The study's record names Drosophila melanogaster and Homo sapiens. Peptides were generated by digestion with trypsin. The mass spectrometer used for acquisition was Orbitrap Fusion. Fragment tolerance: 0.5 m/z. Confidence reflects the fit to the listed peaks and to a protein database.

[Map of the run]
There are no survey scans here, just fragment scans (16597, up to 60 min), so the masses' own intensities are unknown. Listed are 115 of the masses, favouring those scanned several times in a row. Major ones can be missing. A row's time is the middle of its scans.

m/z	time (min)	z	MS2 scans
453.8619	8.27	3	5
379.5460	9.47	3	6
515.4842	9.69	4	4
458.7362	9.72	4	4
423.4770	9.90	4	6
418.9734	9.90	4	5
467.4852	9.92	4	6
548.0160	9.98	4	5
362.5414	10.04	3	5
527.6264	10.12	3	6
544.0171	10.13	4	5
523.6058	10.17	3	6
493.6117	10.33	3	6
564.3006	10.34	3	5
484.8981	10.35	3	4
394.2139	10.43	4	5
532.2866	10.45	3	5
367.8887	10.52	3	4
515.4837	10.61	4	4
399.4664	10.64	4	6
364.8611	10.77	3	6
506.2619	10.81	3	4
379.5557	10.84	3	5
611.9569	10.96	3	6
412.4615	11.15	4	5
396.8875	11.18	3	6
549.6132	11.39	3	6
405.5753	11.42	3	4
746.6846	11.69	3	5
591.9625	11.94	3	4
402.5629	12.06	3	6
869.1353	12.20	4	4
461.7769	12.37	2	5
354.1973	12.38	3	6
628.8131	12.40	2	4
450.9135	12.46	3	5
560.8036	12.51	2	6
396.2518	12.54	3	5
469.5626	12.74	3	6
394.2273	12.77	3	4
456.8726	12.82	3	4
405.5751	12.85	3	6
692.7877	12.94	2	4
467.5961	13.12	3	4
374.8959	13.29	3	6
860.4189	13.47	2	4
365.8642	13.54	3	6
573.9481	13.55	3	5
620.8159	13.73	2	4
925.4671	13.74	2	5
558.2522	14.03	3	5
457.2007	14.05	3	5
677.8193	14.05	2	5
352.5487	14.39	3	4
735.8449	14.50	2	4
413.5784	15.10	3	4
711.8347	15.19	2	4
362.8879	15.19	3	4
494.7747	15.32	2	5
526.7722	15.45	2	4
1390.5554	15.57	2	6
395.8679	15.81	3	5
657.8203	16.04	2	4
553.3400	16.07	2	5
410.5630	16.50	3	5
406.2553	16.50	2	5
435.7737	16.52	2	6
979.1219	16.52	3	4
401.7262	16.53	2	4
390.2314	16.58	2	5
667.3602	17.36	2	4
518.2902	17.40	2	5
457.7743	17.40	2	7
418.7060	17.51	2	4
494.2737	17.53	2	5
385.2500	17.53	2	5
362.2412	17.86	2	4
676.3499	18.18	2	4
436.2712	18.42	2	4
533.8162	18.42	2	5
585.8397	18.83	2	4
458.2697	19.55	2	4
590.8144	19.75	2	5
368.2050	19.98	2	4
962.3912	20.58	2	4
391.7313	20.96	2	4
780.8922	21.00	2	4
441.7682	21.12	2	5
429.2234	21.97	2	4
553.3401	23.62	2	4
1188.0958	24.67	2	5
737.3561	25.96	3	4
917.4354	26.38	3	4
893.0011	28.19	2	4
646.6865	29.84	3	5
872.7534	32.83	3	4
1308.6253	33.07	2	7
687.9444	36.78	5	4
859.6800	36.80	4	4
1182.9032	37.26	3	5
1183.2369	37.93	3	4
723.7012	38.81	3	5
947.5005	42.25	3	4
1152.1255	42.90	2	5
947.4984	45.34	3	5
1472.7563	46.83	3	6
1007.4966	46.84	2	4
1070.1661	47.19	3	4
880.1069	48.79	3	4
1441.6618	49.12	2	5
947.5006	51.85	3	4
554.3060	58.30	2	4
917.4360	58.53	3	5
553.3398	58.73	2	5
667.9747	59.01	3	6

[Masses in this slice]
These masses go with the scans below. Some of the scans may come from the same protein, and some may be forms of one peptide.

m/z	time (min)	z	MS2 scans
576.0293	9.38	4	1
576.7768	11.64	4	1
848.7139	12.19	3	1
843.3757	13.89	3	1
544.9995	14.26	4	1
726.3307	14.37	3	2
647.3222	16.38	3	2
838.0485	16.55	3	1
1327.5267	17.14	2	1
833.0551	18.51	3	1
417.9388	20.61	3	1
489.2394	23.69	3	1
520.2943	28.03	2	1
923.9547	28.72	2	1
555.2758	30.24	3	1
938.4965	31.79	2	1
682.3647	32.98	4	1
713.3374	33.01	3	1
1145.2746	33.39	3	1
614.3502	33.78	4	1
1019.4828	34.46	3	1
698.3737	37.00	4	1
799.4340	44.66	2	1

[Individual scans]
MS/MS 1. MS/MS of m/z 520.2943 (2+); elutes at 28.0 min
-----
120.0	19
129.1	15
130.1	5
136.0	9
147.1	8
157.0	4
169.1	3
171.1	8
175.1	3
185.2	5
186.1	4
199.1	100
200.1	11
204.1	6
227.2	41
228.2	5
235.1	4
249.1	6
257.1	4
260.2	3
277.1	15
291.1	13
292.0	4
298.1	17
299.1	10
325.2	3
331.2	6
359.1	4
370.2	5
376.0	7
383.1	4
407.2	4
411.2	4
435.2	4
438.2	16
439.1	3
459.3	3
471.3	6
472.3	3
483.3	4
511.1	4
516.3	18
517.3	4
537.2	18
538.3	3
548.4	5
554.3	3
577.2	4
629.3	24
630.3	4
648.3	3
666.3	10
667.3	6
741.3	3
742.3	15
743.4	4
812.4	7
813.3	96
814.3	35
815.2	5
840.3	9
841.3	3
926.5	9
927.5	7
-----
Call: LIFEVFSGK
Probability correct: 99%
From: G/T mismatch-specific thymine DNA glycosylase (Tdg, Q9V4D8)
Annotation: imm(F) (120.0); y_1-18 (129.1); y_1 (147.1); a_2 (199.1); y_2 (204.1); b_2 (227.2); y_3 (291.1); y_7^2 (407.2); y_4 (438.2); y_4 iso1 (439.1); y_5 (537.2); y_5 iso1 (538.3); y_6-18 (648.3); y_6 (666.3); y_6 iso1 (667.3); y_7 (813.3); y_7 iso1 (814.3); y_8 (926.5); y_8 iso1 (927.5)

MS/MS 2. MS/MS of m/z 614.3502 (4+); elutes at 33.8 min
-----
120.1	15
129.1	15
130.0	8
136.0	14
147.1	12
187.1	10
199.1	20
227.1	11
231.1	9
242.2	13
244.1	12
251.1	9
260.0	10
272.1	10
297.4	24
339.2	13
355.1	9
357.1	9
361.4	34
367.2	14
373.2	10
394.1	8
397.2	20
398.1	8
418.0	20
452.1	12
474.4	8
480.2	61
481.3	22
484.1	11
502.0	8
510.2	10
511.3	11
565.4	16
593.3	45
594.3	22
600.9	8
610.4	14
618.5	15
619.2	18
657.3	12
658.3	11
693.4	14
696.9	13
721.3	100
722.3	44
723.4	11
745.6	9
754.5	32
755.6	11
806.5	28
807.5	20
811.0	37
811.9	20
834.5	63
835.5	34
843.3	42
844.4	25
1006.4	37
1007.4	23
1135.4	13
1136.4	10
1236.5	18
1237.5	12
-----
Call: RPLILQLIN[Deamidated]GVTEYGEFLHIK
Probability correct: 90%
From: Dynamin (shi, P27619)
Annotation: imm(F) (120.1); a_1 (129.1); imm(Y) (136.0); y_1 (147.1); y_3^2 (199.1); y_2 (260.0); b_5^2 (297.4); a_3 (339.2); b_6^2 (361.4); b_3 (367.2); y_6^2 (394.1); y_3 (397.2); b_8^2 (474.4); b_4 (480.2); b_4 iso1 (481.3); y_4 (510.2); b_5 (593.3); b_5 iso1 (594.3); b_11-18^2 (600.9); y_10^2 (619.2); y_5 (657.3); a_6 (693.4); y_12^2 or y_18^3 (696.9); b_6 (721.3); b_6 iso1 (722.3); y_13^2 (754.5); b_14^2 or a_7 (806.5); y_14^2 (811.0); b_7 (834.5); b_7 iso1 (835.5); y_7 (843.3); y_7 iso1 (844.4); y_8 (1006.4); y_8 iso1 (1007.4); y_9 (1135.4); y_9 iso1 (1136.4); y_10 (1236.5); y_10 iso1 (1237.5)

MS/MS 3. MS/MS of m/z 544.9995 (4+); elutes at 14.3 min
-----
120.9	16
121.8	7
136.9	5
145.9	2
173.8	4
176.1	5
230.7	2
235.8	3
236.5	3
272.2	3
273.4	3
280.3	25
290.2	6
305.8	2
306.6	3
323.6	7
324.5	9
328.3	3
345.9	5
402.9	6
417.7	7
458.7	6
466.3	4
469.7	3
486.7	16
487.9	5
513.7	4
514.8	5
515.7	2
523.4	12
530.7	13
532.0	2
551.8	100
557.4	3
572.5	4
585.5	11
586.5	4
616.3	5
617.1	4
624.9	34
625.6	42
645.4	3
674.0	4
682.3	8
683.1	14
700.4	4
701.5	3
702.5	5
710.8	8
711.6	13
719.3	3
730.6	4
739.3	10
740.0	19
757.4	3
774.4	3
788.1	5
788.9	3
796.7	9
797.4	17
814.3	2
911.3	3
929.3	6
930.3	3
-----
Call: ANHYVN[Deamidated]GGDFGNREDQINR
Probability correct: 60%
Runners-up: ANHYVNGGDFGN[Deamidated]REDQINR 10%; ANHYVNGGDFGNREDQIN[Deamidated]R 10%; AN[Deamidated]HYVNGGDFGNREDQINR 5%
From: Large ribosomal subunit protein uL30 (RpL7, P32100)
Annotation for the leading candidate: b_4 (486.7); y_4 (530.7); b_5 (585.5); b_5 iso1 (586.5); b_8-18 (796.7)

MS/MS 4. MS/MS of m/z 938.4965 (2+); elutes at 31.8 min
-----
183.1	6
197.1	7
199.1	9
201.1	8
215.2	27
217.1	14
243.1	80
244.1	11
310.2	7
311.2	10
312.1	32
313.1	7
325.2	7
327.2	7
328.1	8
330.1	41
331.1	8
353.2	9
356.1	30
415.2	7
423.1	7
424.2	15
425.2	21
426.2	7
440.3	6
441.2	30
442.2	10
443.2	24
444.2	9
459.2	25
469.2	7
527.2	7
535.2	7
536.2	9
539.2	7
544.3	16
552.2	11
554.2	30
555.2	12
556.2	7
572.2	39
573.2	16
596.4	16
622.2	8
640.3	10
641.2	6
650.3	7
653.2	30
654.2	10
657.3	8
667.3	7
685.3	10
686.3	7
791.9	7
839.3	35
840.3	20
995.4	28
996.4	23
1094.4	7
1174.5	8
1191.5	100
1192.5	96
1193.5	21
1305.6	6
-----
Call: LEISELPVGVWTQNYK
Probability correct: 99%
From: DNA topoisomerase 2 (Top2, P15348)
Annotation: a_2 (215.2); b_2 (243.1); y_2 (310.2); a_3 (328.1); b_3 (356.1); a_4 (415.2); y_3 (424.2); b_4-18 (425.2); b_4 (443.2); b_4 iso1 (444.2); y_4-17 (535.2); a_5 (544.3); y_4 (552.2); b_5-18 (554.2); b_5-18 iso1 (555.2); b_5 (572.2); b_5 iso1 (573.2); y_10^2 (596.4); y_5 (653.2); y_5 iso1 (654.2); a_6 (657.3); b_6-18 (667.3); b_6 (685.3); y_6 (839.3); y_6 iso1 (840.3); y_8 (995.4); y_9 (1094.4); y_10-17 (1174.5); y_10 (1191.5)

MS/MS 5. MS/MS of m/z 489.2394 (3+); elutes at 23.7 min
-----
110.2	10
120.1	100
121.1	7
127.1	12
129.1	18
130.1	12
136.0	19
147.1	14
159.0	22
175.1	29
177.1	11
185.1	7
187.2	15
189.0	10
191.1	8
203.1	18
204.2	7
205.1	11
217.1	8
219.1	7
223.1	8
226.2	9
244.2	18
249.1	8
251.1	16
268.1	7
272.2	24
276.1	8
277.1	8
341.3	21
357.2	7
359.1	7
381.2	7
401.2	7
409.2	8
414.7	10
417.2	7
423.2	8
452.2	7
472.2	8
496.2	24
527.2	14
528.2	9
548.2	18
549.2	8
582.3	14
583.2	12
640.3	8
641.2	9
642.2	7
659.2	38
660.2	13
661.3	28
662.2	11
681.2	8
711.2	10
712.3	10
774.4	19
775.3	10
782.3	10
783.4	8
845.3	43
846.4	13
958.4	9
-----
Call: MGFATLWYSHPR
Probability correct: 99%
From: Small ribosomal subunit protein uS14 (RpS29, Q9VH69)
Annotation: imm(F) (120.1); imm(Y) (136.0); imm(W) (159.0); y_1 (175.1); b_2 (189.0); y_3^2 (205.1); y_2 (272.2); y_3 (409.2); y_6^2 (423.2); y_4 (496.2); y_5-18 (641.2); y_5 (659.2); y_5 iso1 (660.2); y_6 (845.3); y_6 iso1 (846.4); y_7 (958.4)

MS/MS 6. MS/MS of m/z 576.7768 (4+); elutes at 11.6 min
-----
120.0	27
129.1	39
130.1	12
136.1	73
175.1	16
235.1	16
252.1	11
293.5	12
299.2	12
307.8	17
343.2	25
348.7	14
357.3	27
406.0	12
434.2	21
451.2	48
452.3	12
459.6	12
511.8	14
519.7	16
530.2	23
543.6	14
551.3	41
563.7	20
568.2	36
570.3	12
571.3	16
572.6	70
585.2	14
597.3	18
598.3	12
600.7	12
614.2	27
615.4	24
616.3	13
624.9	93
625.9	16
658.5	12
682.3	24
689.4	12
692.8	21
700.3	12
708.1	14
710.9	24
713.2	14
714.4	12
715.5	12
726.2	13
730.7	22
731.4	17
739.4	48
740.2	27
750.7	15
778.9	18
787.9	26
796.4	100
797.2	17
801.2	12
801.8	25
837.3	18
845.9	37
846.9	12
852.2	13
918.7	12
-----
Call: KANHYVNGGDFGNREDQINR
Probability correct: 99%
From: Large ribosomal subunit protein uL30 (RpL7, P32100)
Annotation: imm(F) (120.0); imm(Y) (136.1); y_1 (175.1); b_5^2 (307.8); b_6^2 (357.3); b_4 (451.2); b_4 iso1 (452.3); y_4 (530.2); y_9^2 (551.3); parent-18^4 (572.6); b_5 (614.2); y_10^2 (624.9); y_11^2 (682.3); y_12^2 or b_19^3 (710.9); y_13^2 (739.4); y_14^2 (796.4); y_15^2 (845.9)

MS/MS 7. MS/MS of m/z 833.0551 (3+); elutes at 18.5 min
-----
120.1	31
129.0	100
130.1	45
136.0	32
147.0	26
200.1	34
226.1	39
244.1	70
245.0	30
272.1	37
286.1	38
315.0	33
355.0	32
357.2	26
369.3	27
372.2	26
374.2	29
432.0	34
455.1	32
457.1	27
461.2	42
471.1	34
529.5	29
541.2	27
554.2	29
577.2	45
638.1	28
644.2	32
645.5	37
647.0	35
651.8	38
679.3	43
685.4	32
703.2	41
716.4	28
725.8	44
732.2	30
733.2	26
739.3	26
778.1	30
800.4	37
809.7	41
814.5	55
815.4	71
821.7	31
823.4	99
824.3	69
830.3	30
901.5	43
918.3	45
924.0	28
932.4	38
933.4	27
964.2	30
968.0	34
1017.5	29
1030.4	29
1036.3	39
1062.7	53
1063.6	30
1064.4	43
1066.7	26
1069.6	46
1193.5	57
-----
Call: LGDYNTNTFNPTEEAGEASNKPK
Probability correct: 99%
From: RNase NYN domain-containing protein (CG13588, Q9W135)
Annotation: imm(F) (120.1); y_1-18 (129.0); imm(Y) (136.0); y_1 (147.0); y_2-18 (226.1); y_2 (244.1); b_3 (286.1); y_3 (372.2); y_6 (644.2); y_13^2 (679.3); b_7 (778.1); y_15^2 (809.7); y_8 (830.3); y_9 (901.5); y_18^2 (968.0); y_10 (1030.4)

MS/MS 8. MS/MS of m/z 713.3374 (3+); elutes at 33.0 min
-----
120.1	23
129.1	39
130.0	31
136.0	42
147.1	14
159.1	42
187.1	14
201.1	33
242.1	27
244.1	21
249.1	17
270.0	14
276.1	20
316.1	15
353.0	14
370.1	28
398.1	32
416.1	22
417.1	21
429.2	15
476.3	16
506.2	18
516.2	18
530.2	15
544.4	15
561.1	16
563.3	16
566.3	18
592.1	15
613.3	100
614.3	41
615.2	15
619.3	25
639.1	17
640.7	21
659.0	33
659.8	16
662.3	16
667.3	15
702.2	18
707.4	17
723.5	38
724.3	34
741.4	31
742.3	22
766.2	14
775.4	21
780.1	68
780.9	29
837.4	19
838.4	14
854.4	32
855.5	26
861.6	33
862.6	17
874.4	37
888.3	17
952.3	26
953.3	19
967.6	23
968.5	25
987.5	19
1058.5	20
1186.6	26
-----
Call: KFDYLLGMSMWM[Oxidation]LTEEK
Probability correct: 98%
From: DNA topoisomerase 2 (Top2, P15348)
Annotation: imm(F) (120.1); y_1-18 (129.1); imm(Y) (136.0); y_1 (147.1); imm(W) (159.1); y_2 or b_2 (276.1); y_4 (506.2); y_5 (619.3); b_5 (667.3); parent-18^3 (707.4); y_6 (766.2); b_6 (780.1); b_7 (837.4); y_14^2 (874.4); y_7 (952.3); y_7 iso1 (953.3); b_8 (968.5); b_16-18^2 (987.5); b_10 (1186.6)

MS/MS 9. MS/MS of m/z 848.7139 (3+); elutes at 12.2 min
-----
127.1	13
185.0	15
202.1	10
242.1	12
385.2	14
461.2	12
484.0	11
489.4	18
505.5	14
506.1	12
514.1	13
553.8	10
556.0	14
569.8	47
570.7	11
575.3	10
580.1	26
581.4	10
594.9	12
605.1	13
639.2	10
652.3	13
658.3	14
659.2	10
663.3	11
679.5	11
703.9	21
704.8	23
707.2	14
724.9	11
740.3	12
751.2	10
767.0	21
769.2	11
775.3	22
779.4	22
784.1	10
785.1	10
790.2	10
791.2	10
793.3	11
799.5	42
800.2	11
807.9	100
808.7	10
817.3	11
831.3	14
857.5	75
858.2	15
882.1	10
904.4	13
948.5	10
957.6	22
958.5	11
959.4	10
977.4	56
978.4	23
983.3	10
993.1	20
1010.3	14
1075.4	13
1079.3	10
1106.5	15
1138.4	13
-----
Call: [Acetyl]-AHM[Oxidation]SHM[Oxidation]LQQPSGSTPSNVGSSSSR
Probability correct: 90%
From: Cyclin-dependent kinase 9 (Cdk9, O17432)
Annotation: b_6^2 (385.2); y_5-17 or b_8^2 (506.1); b_9^2 (569.8); y_6 (580.1); b_13-18^2 (724.9); b_6-18 (751.2); b_6 (769.2); b_14-18^2 or y_8-18 (775.3); b_14^2 (784.1); y_8 (793.3); b_7 (882.1); y_10 (977.4); y_10 iso1 (978.4); b_8 (1010.3); b_9 (1138.4)

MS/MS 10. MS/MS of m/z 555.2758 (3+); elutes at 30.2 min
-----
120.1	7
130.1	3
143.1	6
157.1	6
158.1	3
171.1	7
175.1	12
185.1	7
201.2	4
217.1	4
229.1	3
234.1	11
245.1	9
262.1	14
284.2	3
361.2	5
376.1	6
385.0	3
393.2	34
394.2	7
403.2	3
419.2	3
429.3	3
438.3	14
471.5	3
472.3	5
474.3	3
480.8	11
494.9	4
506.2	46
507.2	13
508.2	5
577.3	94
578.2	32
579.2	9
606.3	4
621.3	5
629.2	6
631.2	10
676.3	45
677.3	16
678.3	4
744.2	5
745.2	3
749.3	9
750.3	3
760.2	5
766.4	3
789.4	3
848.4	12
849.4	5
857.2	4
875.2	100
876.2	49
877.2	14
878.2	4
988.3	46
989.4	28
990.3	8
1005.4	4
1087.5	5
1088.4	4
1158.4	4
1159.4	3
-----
Call: MDRLDEDIVALMSR
Probability correct: 99%
From: DNA topoisomerase 2 (Top2, P15348)
Annotation: y_1-18 (157.1); y_1 (175.1); b_2-18 (229.1); y_2-17 (245.1); y_2 (262.1); y_3-17 (376.1); y_3 (393.2); y_3 iso1 (394.2); b_3 (403.2); b_7^2 (438.3); b_8^2 (494.9); y_4 (506.2); y_4 iso1 (507.2); y_5 (577.3); y_5 iso1 (578.2); b_5 or y_11^2 (631.2); y_6 (676.3); y_6 iso1 (677.3); b_6 (760.2); y_7 (789.4); b_7 (875.2); b_7 iso1 (876.2); b_8 (988.3); b_8 iso1 (989.4); b_9 (1087.5); b_9 iso1 (1088.4); b_10 (1158.4); b_10 iso1 (1159.4)

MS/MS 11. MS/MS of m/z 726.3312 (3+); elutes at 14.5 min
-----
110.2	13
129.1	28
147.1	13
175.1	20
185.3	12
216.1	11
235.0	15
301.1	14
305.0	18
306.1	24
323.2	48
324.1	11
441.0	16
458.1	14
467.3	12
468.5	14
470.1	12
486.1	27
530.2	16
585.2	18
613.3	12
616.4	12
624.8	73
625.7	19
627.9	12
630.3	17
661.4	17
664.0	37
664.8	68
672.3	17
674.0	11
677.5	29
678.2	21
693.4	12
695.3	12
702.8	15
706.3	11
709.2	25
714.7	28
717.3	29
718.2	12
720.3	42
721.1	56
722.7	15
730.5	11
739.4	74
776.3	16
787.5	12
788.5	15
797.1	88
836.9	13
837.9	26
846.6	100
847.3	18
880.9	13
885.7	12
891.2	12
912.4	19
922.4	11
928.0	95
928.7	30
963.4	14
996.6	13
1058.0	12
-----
Call: ANHYVN[Deamidated]GGDFGNREDQINR
Probability correct: 40%
Runners-up: anything else 60%
From: Large ribosomal subunit protein uL30 (RpL7, P32100), if the peptide is right
Annotation: imm(H) (110.2); y_1 (175.1); b_3-18 (305.0); b_3-17 (306.1); b_3 (323.2); b_4 (486.1); y_4 (530.2); b_5 (585.2); y_17^3 (664.8); b_13-18^2 (693.4); parent-18^3 (720.3); y_13^2 (739.4); y_14^2 (797.1); y_15^2 (846.6); y_16^2 (928.0); y_17^2 (996.6)

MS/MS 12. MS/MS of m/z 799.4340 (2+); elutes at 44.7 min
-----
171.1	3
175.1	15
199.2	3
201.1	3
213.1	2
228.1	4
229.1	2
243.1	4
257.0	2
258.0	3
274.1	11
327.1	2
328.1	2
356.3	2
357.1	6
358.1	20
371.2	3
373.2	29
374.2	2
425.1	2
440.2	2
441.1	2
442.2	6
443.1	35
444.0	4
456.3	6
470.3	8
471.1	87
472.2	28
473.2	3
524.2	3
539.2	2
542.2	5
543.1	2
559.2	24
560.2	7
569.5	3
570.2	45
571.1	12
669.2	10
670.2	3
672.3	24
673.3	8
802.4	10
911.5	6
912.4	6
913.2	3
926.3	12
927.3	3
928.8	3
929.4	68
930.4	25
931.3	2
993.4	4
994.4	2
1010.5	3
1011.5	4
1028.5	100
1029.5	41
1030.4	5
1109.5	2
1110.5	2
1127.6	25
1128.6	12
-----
Call: C[Pyro-carbamidomethyl]VDLVVQELSVVVR
Probability correct: 75%
Runners-up: anything else 25%
From: Dynamin (shi, P27619), if the peptide is right
Annotation: y_1 (175.1); b_2 (243.1); y_2 (274.1); b_3 (358.1); y_3 (373.2); y_3 iso1 (374.2); a_4 (443.1); b_4 (471.1); y_5 (559.2); y_5 iso1 (560.2); b_5 (570.2); b_5 iso1 (571.1); b_6 (669.2); b_6 iso1 (670.2); y_6 (672.3); y_6 iso1 (673.3); y_8-17 (912.4); y_8-17 iso1 (913.2); b_8 (926.3); b_8 iso1 (927.3); y_8 (929.4); y_8 iso1 (930.4); y_9-18 (1010.5); y_9 (1028.5); y_9 iso1 (1029.5); y_10-17 (1110.5); y_10 (1127.6); y_10 iso1 (1128.6)

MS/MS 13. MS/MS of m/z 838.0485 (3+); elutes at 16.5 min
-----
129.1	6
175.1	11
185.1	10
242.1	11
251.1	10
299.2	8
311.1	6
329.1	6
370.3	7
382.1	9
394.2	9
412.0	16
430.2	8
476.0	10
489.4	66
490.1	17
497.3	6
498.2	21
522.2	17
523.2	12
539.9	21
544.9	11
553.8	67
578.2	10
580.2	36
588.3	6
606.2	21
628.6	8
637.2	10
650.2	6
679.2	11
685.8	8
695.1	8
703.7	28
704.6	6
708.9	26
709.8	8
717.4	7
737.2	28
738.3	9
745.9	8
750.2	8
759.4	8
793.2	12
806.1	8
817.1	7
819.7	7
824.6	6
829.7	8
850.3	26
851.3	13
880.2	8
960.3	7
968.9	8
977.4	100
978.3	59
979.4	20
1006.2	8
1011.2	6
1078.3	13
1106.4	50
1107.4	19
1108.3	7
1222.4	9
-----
Against scan 9, the neutral mass is about 32.00 Da lighter. Recurring here: that scan's y_6, y_8 and y_10. Shifted by that mass, divided by the ion's charge: scan 9's b_6 to 737.2, b_7 to 850.3, b_9 to 1106.4, b_9^2 to 553.8.
Call: [Acetyl]-AHMSHMLQQPSGSTPSNVGSSSSR
Probability correct: 99%
From: Cyclin-dependent kinase 9 (Cdk9, O17432)
Annotation: y_1 (175.1); b_2 (251.1); b_3 (382.1); y_10^2 (489.4); b_8^2 (490.1); y_5 (523.2); y_11^2 (539.9); b_15^3 or b_9-18^2 (544.9); b_9^2 (553.8); a_5 (578.2); y_6 (580.2); b_5 (606.2); y_7 (679.2); y_15^2 (703.7); b_13-18^2 (708.9); b_6 (737.2); b_6 iso1 (738.3); b_14-18^2 or y_16-17^2 (759.4); y_8 (793.2); b_7 (850.3); b_7 iso1 (851.3); y_9 (880.2); y_10 (977.4); y_11 (1078.3); b_9 (1106.4); b_9 iso1 (1107.4); y_13 (1222.4)

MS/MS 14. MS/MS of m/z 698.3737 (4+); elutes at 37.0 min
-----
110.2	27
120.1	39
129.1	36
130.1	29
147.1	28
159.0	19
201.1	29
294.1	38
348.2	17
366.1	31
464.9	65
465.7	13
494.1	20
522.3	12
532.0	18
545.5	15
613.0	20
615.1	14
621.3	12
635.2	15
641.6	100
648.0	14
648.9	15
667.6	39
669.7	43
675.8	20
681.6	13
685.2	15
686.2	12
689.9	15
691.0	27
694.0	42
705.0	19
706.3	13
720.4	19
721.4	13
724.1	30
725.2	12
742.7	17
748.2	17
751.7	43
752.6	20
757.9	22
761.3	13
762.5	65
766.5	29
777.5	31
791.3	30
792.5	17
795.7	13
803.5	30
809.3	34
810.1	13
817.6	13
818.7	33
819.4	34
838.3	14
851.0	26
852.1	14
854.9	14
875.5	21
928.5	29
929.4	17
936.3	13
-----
Call: DLHQAC[Carbamidomethyl]IDHFTGQLLLHAVTLIFK
Probability correct: 99%
From: E3 SUMO-protein ligase RanBP2 (Nup358, A0A0B4K7J2)
Annotation: imm(F) (120.1); y_1-18 (129.1); y_1 (147.1); a_2 (201.1); y_2 (294.1); b_3-18 (348.2); b_3 (366.1); y_8^2 (464.9); y_5 (621.3); b_17^3 (667.6); b_11^2 (669.7); parent-18^4 (694.0); y_6 (720.4); b_13^2 (762.5); y_14^2 (777.5); y_7 (791.3); y_7 iso1 (792.5); y_21^3 (809.3); b_14^2 (818.7); b_7 (838.3); y_15^2 (851.0); b_15^2 (875.5); y_8 (928.5); y_8 iso1 (929.4); b_8-17 (936.3)

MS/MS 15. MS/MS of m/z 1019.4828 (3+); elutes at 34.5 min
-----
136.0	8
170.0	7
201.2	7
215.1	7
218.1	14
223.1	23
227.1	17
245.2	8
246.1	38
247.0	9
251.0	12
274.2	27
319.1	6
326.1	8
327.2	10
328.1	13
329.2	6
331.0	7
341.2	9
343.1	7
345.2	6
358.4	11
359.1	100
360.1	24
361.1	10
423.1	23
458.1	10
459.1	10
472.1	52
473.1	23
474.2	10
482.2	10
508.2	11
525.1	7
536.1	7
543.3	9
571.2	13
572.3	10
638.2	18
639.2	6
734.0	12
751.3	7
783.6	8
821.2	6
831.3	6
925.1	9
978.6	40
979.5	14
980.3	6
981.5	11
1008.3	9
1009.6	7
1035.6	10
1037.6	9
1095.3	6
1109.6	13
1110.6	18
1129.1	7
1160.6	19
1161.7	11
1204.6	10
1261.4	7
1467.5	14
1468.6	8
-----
Call: SYGDINSTGSLLSDLSITHSEDDFLDVR
Probability correct: 90%
From: Rac GTPase-activating protein 1 (tum, Q9N9Z9)
Annotation: imm(Y) (136.0); a_2 (223.1); b_2 (251.0); y_2 (274.2); b_4 (423.1); a_5 (508.2); b_5 (536.1); b_8-17 (821.2); y_16^2 (925.1); y_17^2 or b_19^2 (981.5); y_8 (1008.3); y_21^2 (1160.6); b_23^2 or y_22^2 (1204.6); y_23^2 (1261.4)

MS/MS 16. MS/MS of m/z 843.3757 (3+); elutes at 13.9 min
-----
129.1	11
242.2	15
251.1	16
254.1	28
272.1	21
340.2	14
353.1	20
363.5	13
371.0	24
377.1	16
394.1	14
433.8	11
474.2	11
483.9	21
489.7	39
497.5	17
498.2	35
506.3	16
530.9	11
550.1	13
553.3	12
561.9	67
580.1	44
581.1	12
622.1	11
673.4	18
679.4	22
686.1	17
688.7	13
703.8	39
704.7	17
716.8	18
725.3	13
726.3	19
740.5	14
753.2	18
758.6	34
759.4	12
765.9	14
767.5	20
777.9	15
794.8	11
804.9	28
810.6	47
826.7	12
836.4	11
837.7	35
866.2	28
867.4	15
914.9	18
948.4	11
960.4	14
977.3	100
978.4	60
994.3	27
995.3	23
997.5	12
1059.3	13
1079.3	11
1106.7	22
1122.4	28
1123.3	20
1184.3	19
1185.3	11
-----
Relative to scan 9, this peptide measures about 16.01 Da lighter. Recurring here: scan 9's y_6 and y_10. Moved by the same mass, divided by the ion's charge: scan 9's b_6 to 753.2, b_6^2 to 377.1, b_7 to 866.2, b_8 to 994.3, b_9 to 1122.4.
Call: [Acetyl]-AHM[Oxidation]SHMLQQPSGSTPSNVGSSSSR
Probability correct: 75%
Runners-up: [Acetyl]-AHMSHM[Oxidation]LQQPSGSTPSNVGSSSSR 15%
From: Cyclin-dependent kinase 9 (Cdk9, O17432)
Annotation for the leading candidate: b_2 (251.1); y_7^2 (340.2); b_6^2 (377.1); b_7^2 (433.8); y_10^2 (489.7); b_8^2 (498.2); b_9^2 (561.9); y_6 (580.1); y_6 iso1 (581.1); b_5 (622.1); b_12-18^2 (673.4); y_7 (679.4); y_15^2 (703.8); b_13-18^2 (716.8); b_6 (753.2); parent-18^3 (837.7); b_7 (866.2); b_7 iso1 (867.4); y_10 (977.3); y_10 iso1 (978.4); b_8 (994.3); b_9 (1122.4); b_9 iso1 (1123.3)

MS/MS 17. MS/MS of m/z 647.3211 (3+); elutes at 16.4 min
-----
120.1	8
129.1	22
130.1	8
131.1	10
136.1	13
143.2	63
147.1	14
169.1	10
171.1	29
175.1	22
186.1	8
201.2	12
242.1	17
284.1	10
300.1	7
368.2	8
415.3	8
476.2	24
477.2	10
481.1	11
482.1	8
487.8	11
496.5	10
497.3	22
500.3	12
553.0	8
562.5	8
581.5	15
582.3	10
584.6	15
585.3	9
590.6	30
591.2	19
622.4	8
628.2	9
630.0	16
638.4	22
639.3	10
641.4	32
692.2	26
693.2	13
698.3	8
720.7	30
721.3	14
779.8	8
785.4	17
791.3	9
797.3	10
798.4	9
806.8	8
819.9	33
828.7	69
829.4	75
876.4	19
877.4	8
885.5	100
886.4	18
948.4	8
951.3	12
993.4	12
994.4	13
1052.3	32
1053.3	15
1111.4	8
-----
Call: GIISEYREYHTDTTVR
Probability correct: 99%
From: DNA topoisomerase 2 (Top2, P15348)
Annotation: imm(Y) (136.1); a_2 (143.2); b_2 (171.1); y_1 (175.1); b_3 (284.1); y_7^2 (415.3); y_4 (476.2); y_4 iso1 (477.2); y_8-18^2 (487.8); b_5 (500.3); y_14^3 (590.6); y_5 (591.2); parent-18^3 (641.4); y_6 (692.2); y_6 iso1 (693.2); y_11^2 (720.7); y_12^2 (785.4); y_13-18^2 (819.9); y_13^2 (828.7); y_7 (829.4); y_14^2 (885.5); b_8 (948.4)

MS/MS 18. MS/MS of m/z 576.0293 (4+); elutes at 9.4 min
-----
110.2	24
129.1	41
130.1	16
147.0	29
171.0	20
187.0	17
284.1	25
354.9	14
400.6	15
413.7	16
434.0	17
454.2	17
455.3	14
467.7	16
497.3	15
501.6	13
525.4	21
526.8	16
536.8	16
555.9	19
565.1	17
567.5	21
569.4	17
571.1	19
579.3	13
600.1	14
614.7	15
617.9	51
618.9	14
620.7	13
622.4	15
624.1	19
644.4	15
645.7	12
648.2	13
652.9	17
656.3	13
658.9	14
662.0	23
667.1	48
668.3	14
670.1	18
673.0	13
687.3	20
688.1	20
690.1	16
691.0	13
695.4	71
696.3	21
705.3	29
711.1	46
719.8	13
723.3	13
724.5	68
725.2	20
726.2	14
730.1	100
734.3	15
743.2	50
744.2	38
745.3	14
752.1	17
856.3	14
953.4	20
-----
Call: LGNQTHQNSSPSGHISSDVAHK
Probability correct: 99%
From: G/T mismatch-specific thymine DNA glycosylase (Tdg, Q9V4D8)
Annotation: y_1-18 (129.1); y_1 (147.0); b_2 (171.0); y_2 (284.1); y_4 (454.2); y_9^2 or b_5-17 (497.3); y_5 or y_11^2 (569.4); y_12^2 (617.9); y_6 (656.3); y_20^3 (711.1); b_14^2 (723.3); y_21^3 (730.1); y_7 (743.2); y_8 (856.3)

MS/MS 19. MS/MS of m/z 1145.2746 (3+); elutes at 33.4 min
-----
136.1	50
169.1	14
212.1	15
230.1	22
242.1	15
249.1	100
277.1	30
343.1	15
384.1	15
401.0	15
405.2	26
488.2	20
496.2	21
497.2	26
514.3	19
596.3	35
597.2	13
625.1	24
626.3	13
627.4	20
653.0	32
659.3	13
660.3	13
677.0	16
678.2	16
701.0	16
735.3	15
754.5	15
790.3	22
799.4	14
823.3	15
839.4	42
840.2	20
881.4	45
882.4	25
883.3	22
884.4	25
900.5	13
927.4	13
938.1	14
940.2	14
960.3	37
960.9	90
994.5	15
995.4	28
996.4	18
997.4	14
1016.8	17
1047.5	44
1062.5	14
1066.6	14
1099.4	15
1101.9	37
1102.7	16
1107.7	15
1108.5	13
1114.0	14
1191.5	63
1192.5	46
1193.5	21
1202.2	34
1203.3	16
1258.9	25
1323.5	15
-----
Relative to scan 4, this peptide measures about 1557.82 Da heavier. Recurring here: that scan's y_6, y_8, y_10 and y_10^2.
Call: YIQTGNIQILSGNRLEISELPVGVWTQNYK
Probability correct: 99%
From: DNA topoisomerase 2 (Top2, P15348)
Annotation: imm(Y) (136.1); a_2 (249.1); b_2 (277.1); b_3 (405.2); b_4-18 (488.2); y_10^2 (596.3); y_11^2 (653.0); b_6-18 (659.3); y_19^3 (735.3); b_7 (790.3); y_6 (839.4); y_6 iso1 (840.2); y_8 (995.4); y_8 iso1 (996.4); y_17^2 (1016.8); y_19^2 (1101.9); y_10 (1191.5); y_10 iso1 (1192.5); y_21^2 (1202.2); y_22^2 (1258.9)

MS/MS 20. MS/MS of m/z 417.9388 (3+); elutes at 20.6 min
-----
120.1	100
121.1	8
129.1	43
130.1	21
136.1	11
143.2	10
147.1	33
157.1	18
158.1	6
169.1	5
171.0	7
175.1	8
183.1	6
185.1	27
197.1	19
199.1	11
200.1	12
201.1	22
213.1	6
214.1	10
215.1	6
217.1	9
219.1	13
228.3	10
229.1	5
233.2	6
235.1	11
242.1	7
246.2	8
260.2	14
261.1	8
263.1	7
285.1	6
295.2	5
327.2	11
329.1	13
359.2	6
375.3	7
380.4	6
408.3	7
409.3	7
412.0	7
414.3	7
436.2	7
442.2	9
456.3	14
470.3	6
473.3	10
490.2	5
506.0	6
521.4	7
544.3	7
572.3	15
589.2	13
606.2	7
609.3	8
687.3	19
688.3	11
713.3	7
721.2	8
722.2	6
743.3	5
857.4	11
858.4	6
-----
Call: QIALLKEPVIK
Probability correct: 99%
From: Dynamin (shi, P27619)
Annotation: y_1-18 (129.1); y_1 (147.1); a_2 (214.1); y_2 (260.2); a_3 (285.1); b_3-18 (295.2); y_3 (359.2); b_4-18 (408.3); y_4 (456.3); y_8^2 (470.3); y_9^2 (506.0); b_5-18 (521.4); y_6 (713.3)

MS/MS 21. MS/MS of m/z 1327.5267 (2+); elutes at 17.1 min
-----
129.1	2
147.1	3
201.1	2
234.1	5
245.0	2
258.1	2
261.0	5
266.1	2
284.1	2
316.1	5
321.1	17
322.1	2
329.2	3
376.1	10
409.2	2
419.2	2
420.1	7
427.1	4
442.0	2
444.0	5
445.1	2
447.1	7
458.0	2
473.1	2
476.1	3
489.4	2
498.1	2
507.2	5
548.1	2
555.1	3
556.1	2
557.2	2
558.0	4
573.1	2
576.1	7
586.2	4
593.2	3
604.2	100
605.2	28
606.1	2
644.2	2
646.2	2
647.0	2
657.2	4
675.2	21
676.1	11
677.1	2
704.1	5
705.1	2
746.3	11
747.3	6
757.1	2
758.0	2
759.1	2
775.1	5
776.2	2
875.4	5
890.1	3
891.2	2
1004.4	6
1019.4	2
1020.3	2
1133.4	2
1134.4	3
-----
Call: MEDAEQADEEDEEEEEAAPSVSSK
Probability correct: 99%
From: DNA topoisomerase 2 (Top2, P15348)
Annotation: y_1 (147.1); y_2 (234.1); b_2 (261.0); y_3 (321.1); b_3 (376.1); a_4 (419.2); y_4 (420.1); b_4 (447.1); y_5 (507.2); b_5-18 (558.0); b_5 (576.1); y_6-18 (586.2); y_6 (604.2); y_6 iso1 (605.2); y_7-18 (657.2); y_7 (675.2); b_6 (704.1); b_6 iso1 (705.1); y_8 (746.3); b_7 (775.1); b_7 iso1 (776.2); y_9 (875.4); b_8 (890.1); b_8 iso1 (891.2); y_10 (1004.4); b_9 (1019.4); b_9 iso1 (1020.3); y_11 (1133.4)

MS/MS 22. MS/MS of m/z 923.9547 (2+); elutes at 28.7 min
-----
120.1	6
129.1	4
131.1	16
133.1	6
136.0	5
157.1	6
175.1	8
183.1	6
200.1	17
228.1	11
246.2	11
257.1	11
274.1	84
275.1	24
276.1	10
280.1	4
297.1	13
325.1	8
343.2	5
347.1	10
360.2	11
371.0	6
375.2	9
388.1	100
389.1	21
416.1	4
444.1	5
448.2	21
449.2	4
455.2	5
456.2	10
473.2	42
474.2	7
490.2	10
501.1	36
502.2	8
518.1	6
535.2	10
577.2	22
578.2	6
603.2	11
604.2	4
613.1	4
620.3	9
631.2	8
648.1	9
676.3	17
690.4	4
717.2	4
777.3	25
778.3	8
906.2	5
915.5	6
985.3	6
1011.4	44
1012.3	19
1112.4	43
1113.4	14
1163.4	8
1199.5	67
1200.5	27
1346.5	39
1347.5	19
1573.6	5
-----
Call: LC[Carbamidomethyl]NIFSTSFTVETATR
Probability correct: 99%
From: DNA topoisomerase 2 (Top2, P15348)
Annotation: imm(F) (120.1); y_1-18 (157.1); y_1 (175.1); a_2 (246.2); b_2-17 (257.1); b_2 (274.1); y_3 (347.1); a_3 (360.2); b_3-17 (371.0); b_3 (388.1); b_3 iso1 (389.1); y_4 (448.2); y_4 iso1 (449.2); a_4 (473.2); b_4 (501.1); b_4 iso1 (502.2); y_5 (577.2); y_5 iso1 (578.2); a_5 (620.3); b_5-17 (631.2); b_5 (648.1); y_6 (676.3); b_6-18 (717.2); y_7 (777.3); y_7 iso1 (778.3); b_8-17 (906.2); y_9 (1011.4); y_9 iso1 (1012.3); y_10 (1112.4); y_10 iso1 (1113.4); y_11 (1199.5); y_11 iso1 (1200.5); y_12 (1346.5); y_12 iso1 (1347.5); y_14 (1573.6)

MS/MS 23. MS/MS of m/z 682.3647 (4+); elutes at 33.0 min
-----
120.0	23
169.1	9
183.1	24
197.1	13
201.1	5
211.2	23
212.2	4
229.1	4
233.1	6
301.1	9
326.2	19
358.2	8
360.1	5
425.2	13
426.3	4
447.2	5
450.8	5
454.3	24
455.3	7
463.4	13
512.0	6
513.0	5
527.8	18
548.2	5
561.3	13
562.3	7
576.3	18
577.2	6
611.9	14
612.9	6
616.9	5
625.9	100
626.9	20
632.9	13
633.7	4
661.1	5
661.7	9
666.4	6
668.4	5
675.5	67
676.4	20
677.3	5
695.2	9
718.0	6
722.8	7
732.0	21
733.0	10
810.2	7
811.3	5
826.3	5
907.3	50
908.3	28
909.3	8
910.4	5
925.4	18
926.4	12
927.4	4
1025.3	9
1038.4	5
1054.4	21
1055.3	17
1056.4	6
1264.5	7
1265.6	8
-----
Call: HYSKPNVVPVEVLPIFPDFTNWK
Probability correct: 99%
From: RNA polymerase II-associated factor 1 homolog (atms, Q9VN55)
Annotation: imm(F) (120.0); b_2 (301.1); a_3 (360.1); y_3 (447.2); y_7^2 or b_8-18^2 (454.3); b_8^2 (463.4); b_9^2 (512.0); y_8^2 (527.8); y_4 (548.2); b_10^2 (561.3); b_11^2 (625.9); y_10^2 (632.9); b_12-18^2 (666.4); b_12^2 (675.5); y_5 (695.2); b_13-18^2 (722.8); b_13^2 (732.0); y_6 (810.2); b_7 (826.3); y_7 (907.3); y_7 iso1 (908.3); b_8 (925.4); b_8 iso1 (926.4); y_8 (1054.4); y_8 iso1 (1055.3); y_10 (1264.5)

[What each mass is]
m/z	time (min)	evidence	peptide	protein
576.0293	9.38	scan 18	LGNQTHQNSSPSGHISSDVAHK	Tdg
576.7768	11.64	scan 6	KANHYVNGGDFGNREDQINR	RpL7
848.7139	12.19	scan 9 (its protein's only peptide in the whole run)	[Acetyl]-AHM[Oxidation]SHM[Oxidation]LQQPSGSTPSNVGSSSSR	Cdk9 (rests on one peptide)
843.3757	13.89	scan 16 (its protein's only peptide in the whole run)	[Acetyl]-AHM[Oxidation]SHMLQQPSGSTPSNVGSSSSR (site uncertain)	Cdk9 (rests on one peptide)
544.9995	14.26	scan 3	ANHYVN[Deamidated]GGDFGNREDQINR (site uncertain)	RpL7
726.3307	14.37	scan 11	ANHYVN[Deamidated]GGDFGNREDQINR (only a guess)	RpL7, if the peptide is right
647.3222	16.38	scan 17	GIISEYREYHTDTTVR	Top2
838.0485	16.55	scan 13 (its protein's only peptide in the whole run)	[Acetyl]-AHMSHMLQQPSGSTPSNVGSSSSR	Cdk9 (rests on one peptide)
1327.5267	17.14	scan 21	MEDAEQADEEDEEEEEAAPSVSSK	Top2
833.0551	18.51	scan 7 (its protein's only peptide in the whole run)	LGDYNTNTFNPTEEAGEASNKPK	RNase NYN domain-containing protein (Q9W135) (rests on one peptide)
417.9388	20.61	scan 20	QIALLKEPVIK	shi
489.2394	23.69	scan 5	MGFATLWYSHPR	RpS29
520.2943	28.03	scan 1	LIFEVFSGK	Tdg
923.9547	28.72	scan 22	LC[Carbamidomethyl]NIFSTSFTVETATR	Top2
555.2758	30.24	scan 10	MDRLDEDIVALMSR	Top2
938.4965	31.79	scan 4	LEISELPVGVWTQNYK	Top2
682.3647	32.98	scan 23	HYSKPNVVPVEVLPIFPDFTNWK	atms
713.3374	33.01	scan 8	KFDYLLGMSMWM[Oxidation]LTEEK	Top2
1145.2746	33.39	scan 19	YIQTGNIQILSGNRLEISELPVGVWTQNYK	Top2
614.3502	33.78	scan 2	RPLILQLIN[Deamidated]GVTEYGEFLHIK	shi
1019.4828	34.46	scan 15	SYGDINSTGSLLSDLSITHSEDDFLDVR	tum
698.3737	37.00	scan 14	DLHQAC[Carbamidomethyl]IDHFTGQLLLHAVTLIFK	Nup358
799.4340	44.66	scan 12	C[Pyro-carbamidomethyl]VDLVVQELSVVVR (uncertain)	shi, if the peptide is right

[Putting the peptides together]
- Scans 1 and 18: 2 peptides of G/T mismatch-specific thymine DNA glycosylase (Tdg, Q9V4D8). These scans cover residues 887-895 and 1419-1440 of its 1738 residues.
- Scans 2 and 20: 2 peptides of Dynamin (shi, P27619). These scans cover residues 62-82 and 412-422 of its 877 residues. Scan 12 may belong here too.
- Scans 3 and 6: 2 peptides of Large ribosomal subunit protein uL30 (RpL7, P32100). These scans cover residues 227-246 of its 252 residues. Scan 11 may belong here too.
- Scans 4, 8, 10, 17, 19, 21 and 22: 7 peptides of DNA topoisomerase 2 (Top2, P15348). These scans cover residues 150-165, 209-222, 887-916, 932-947, 1078-1101 and 1122-1138 of its 1447 residues.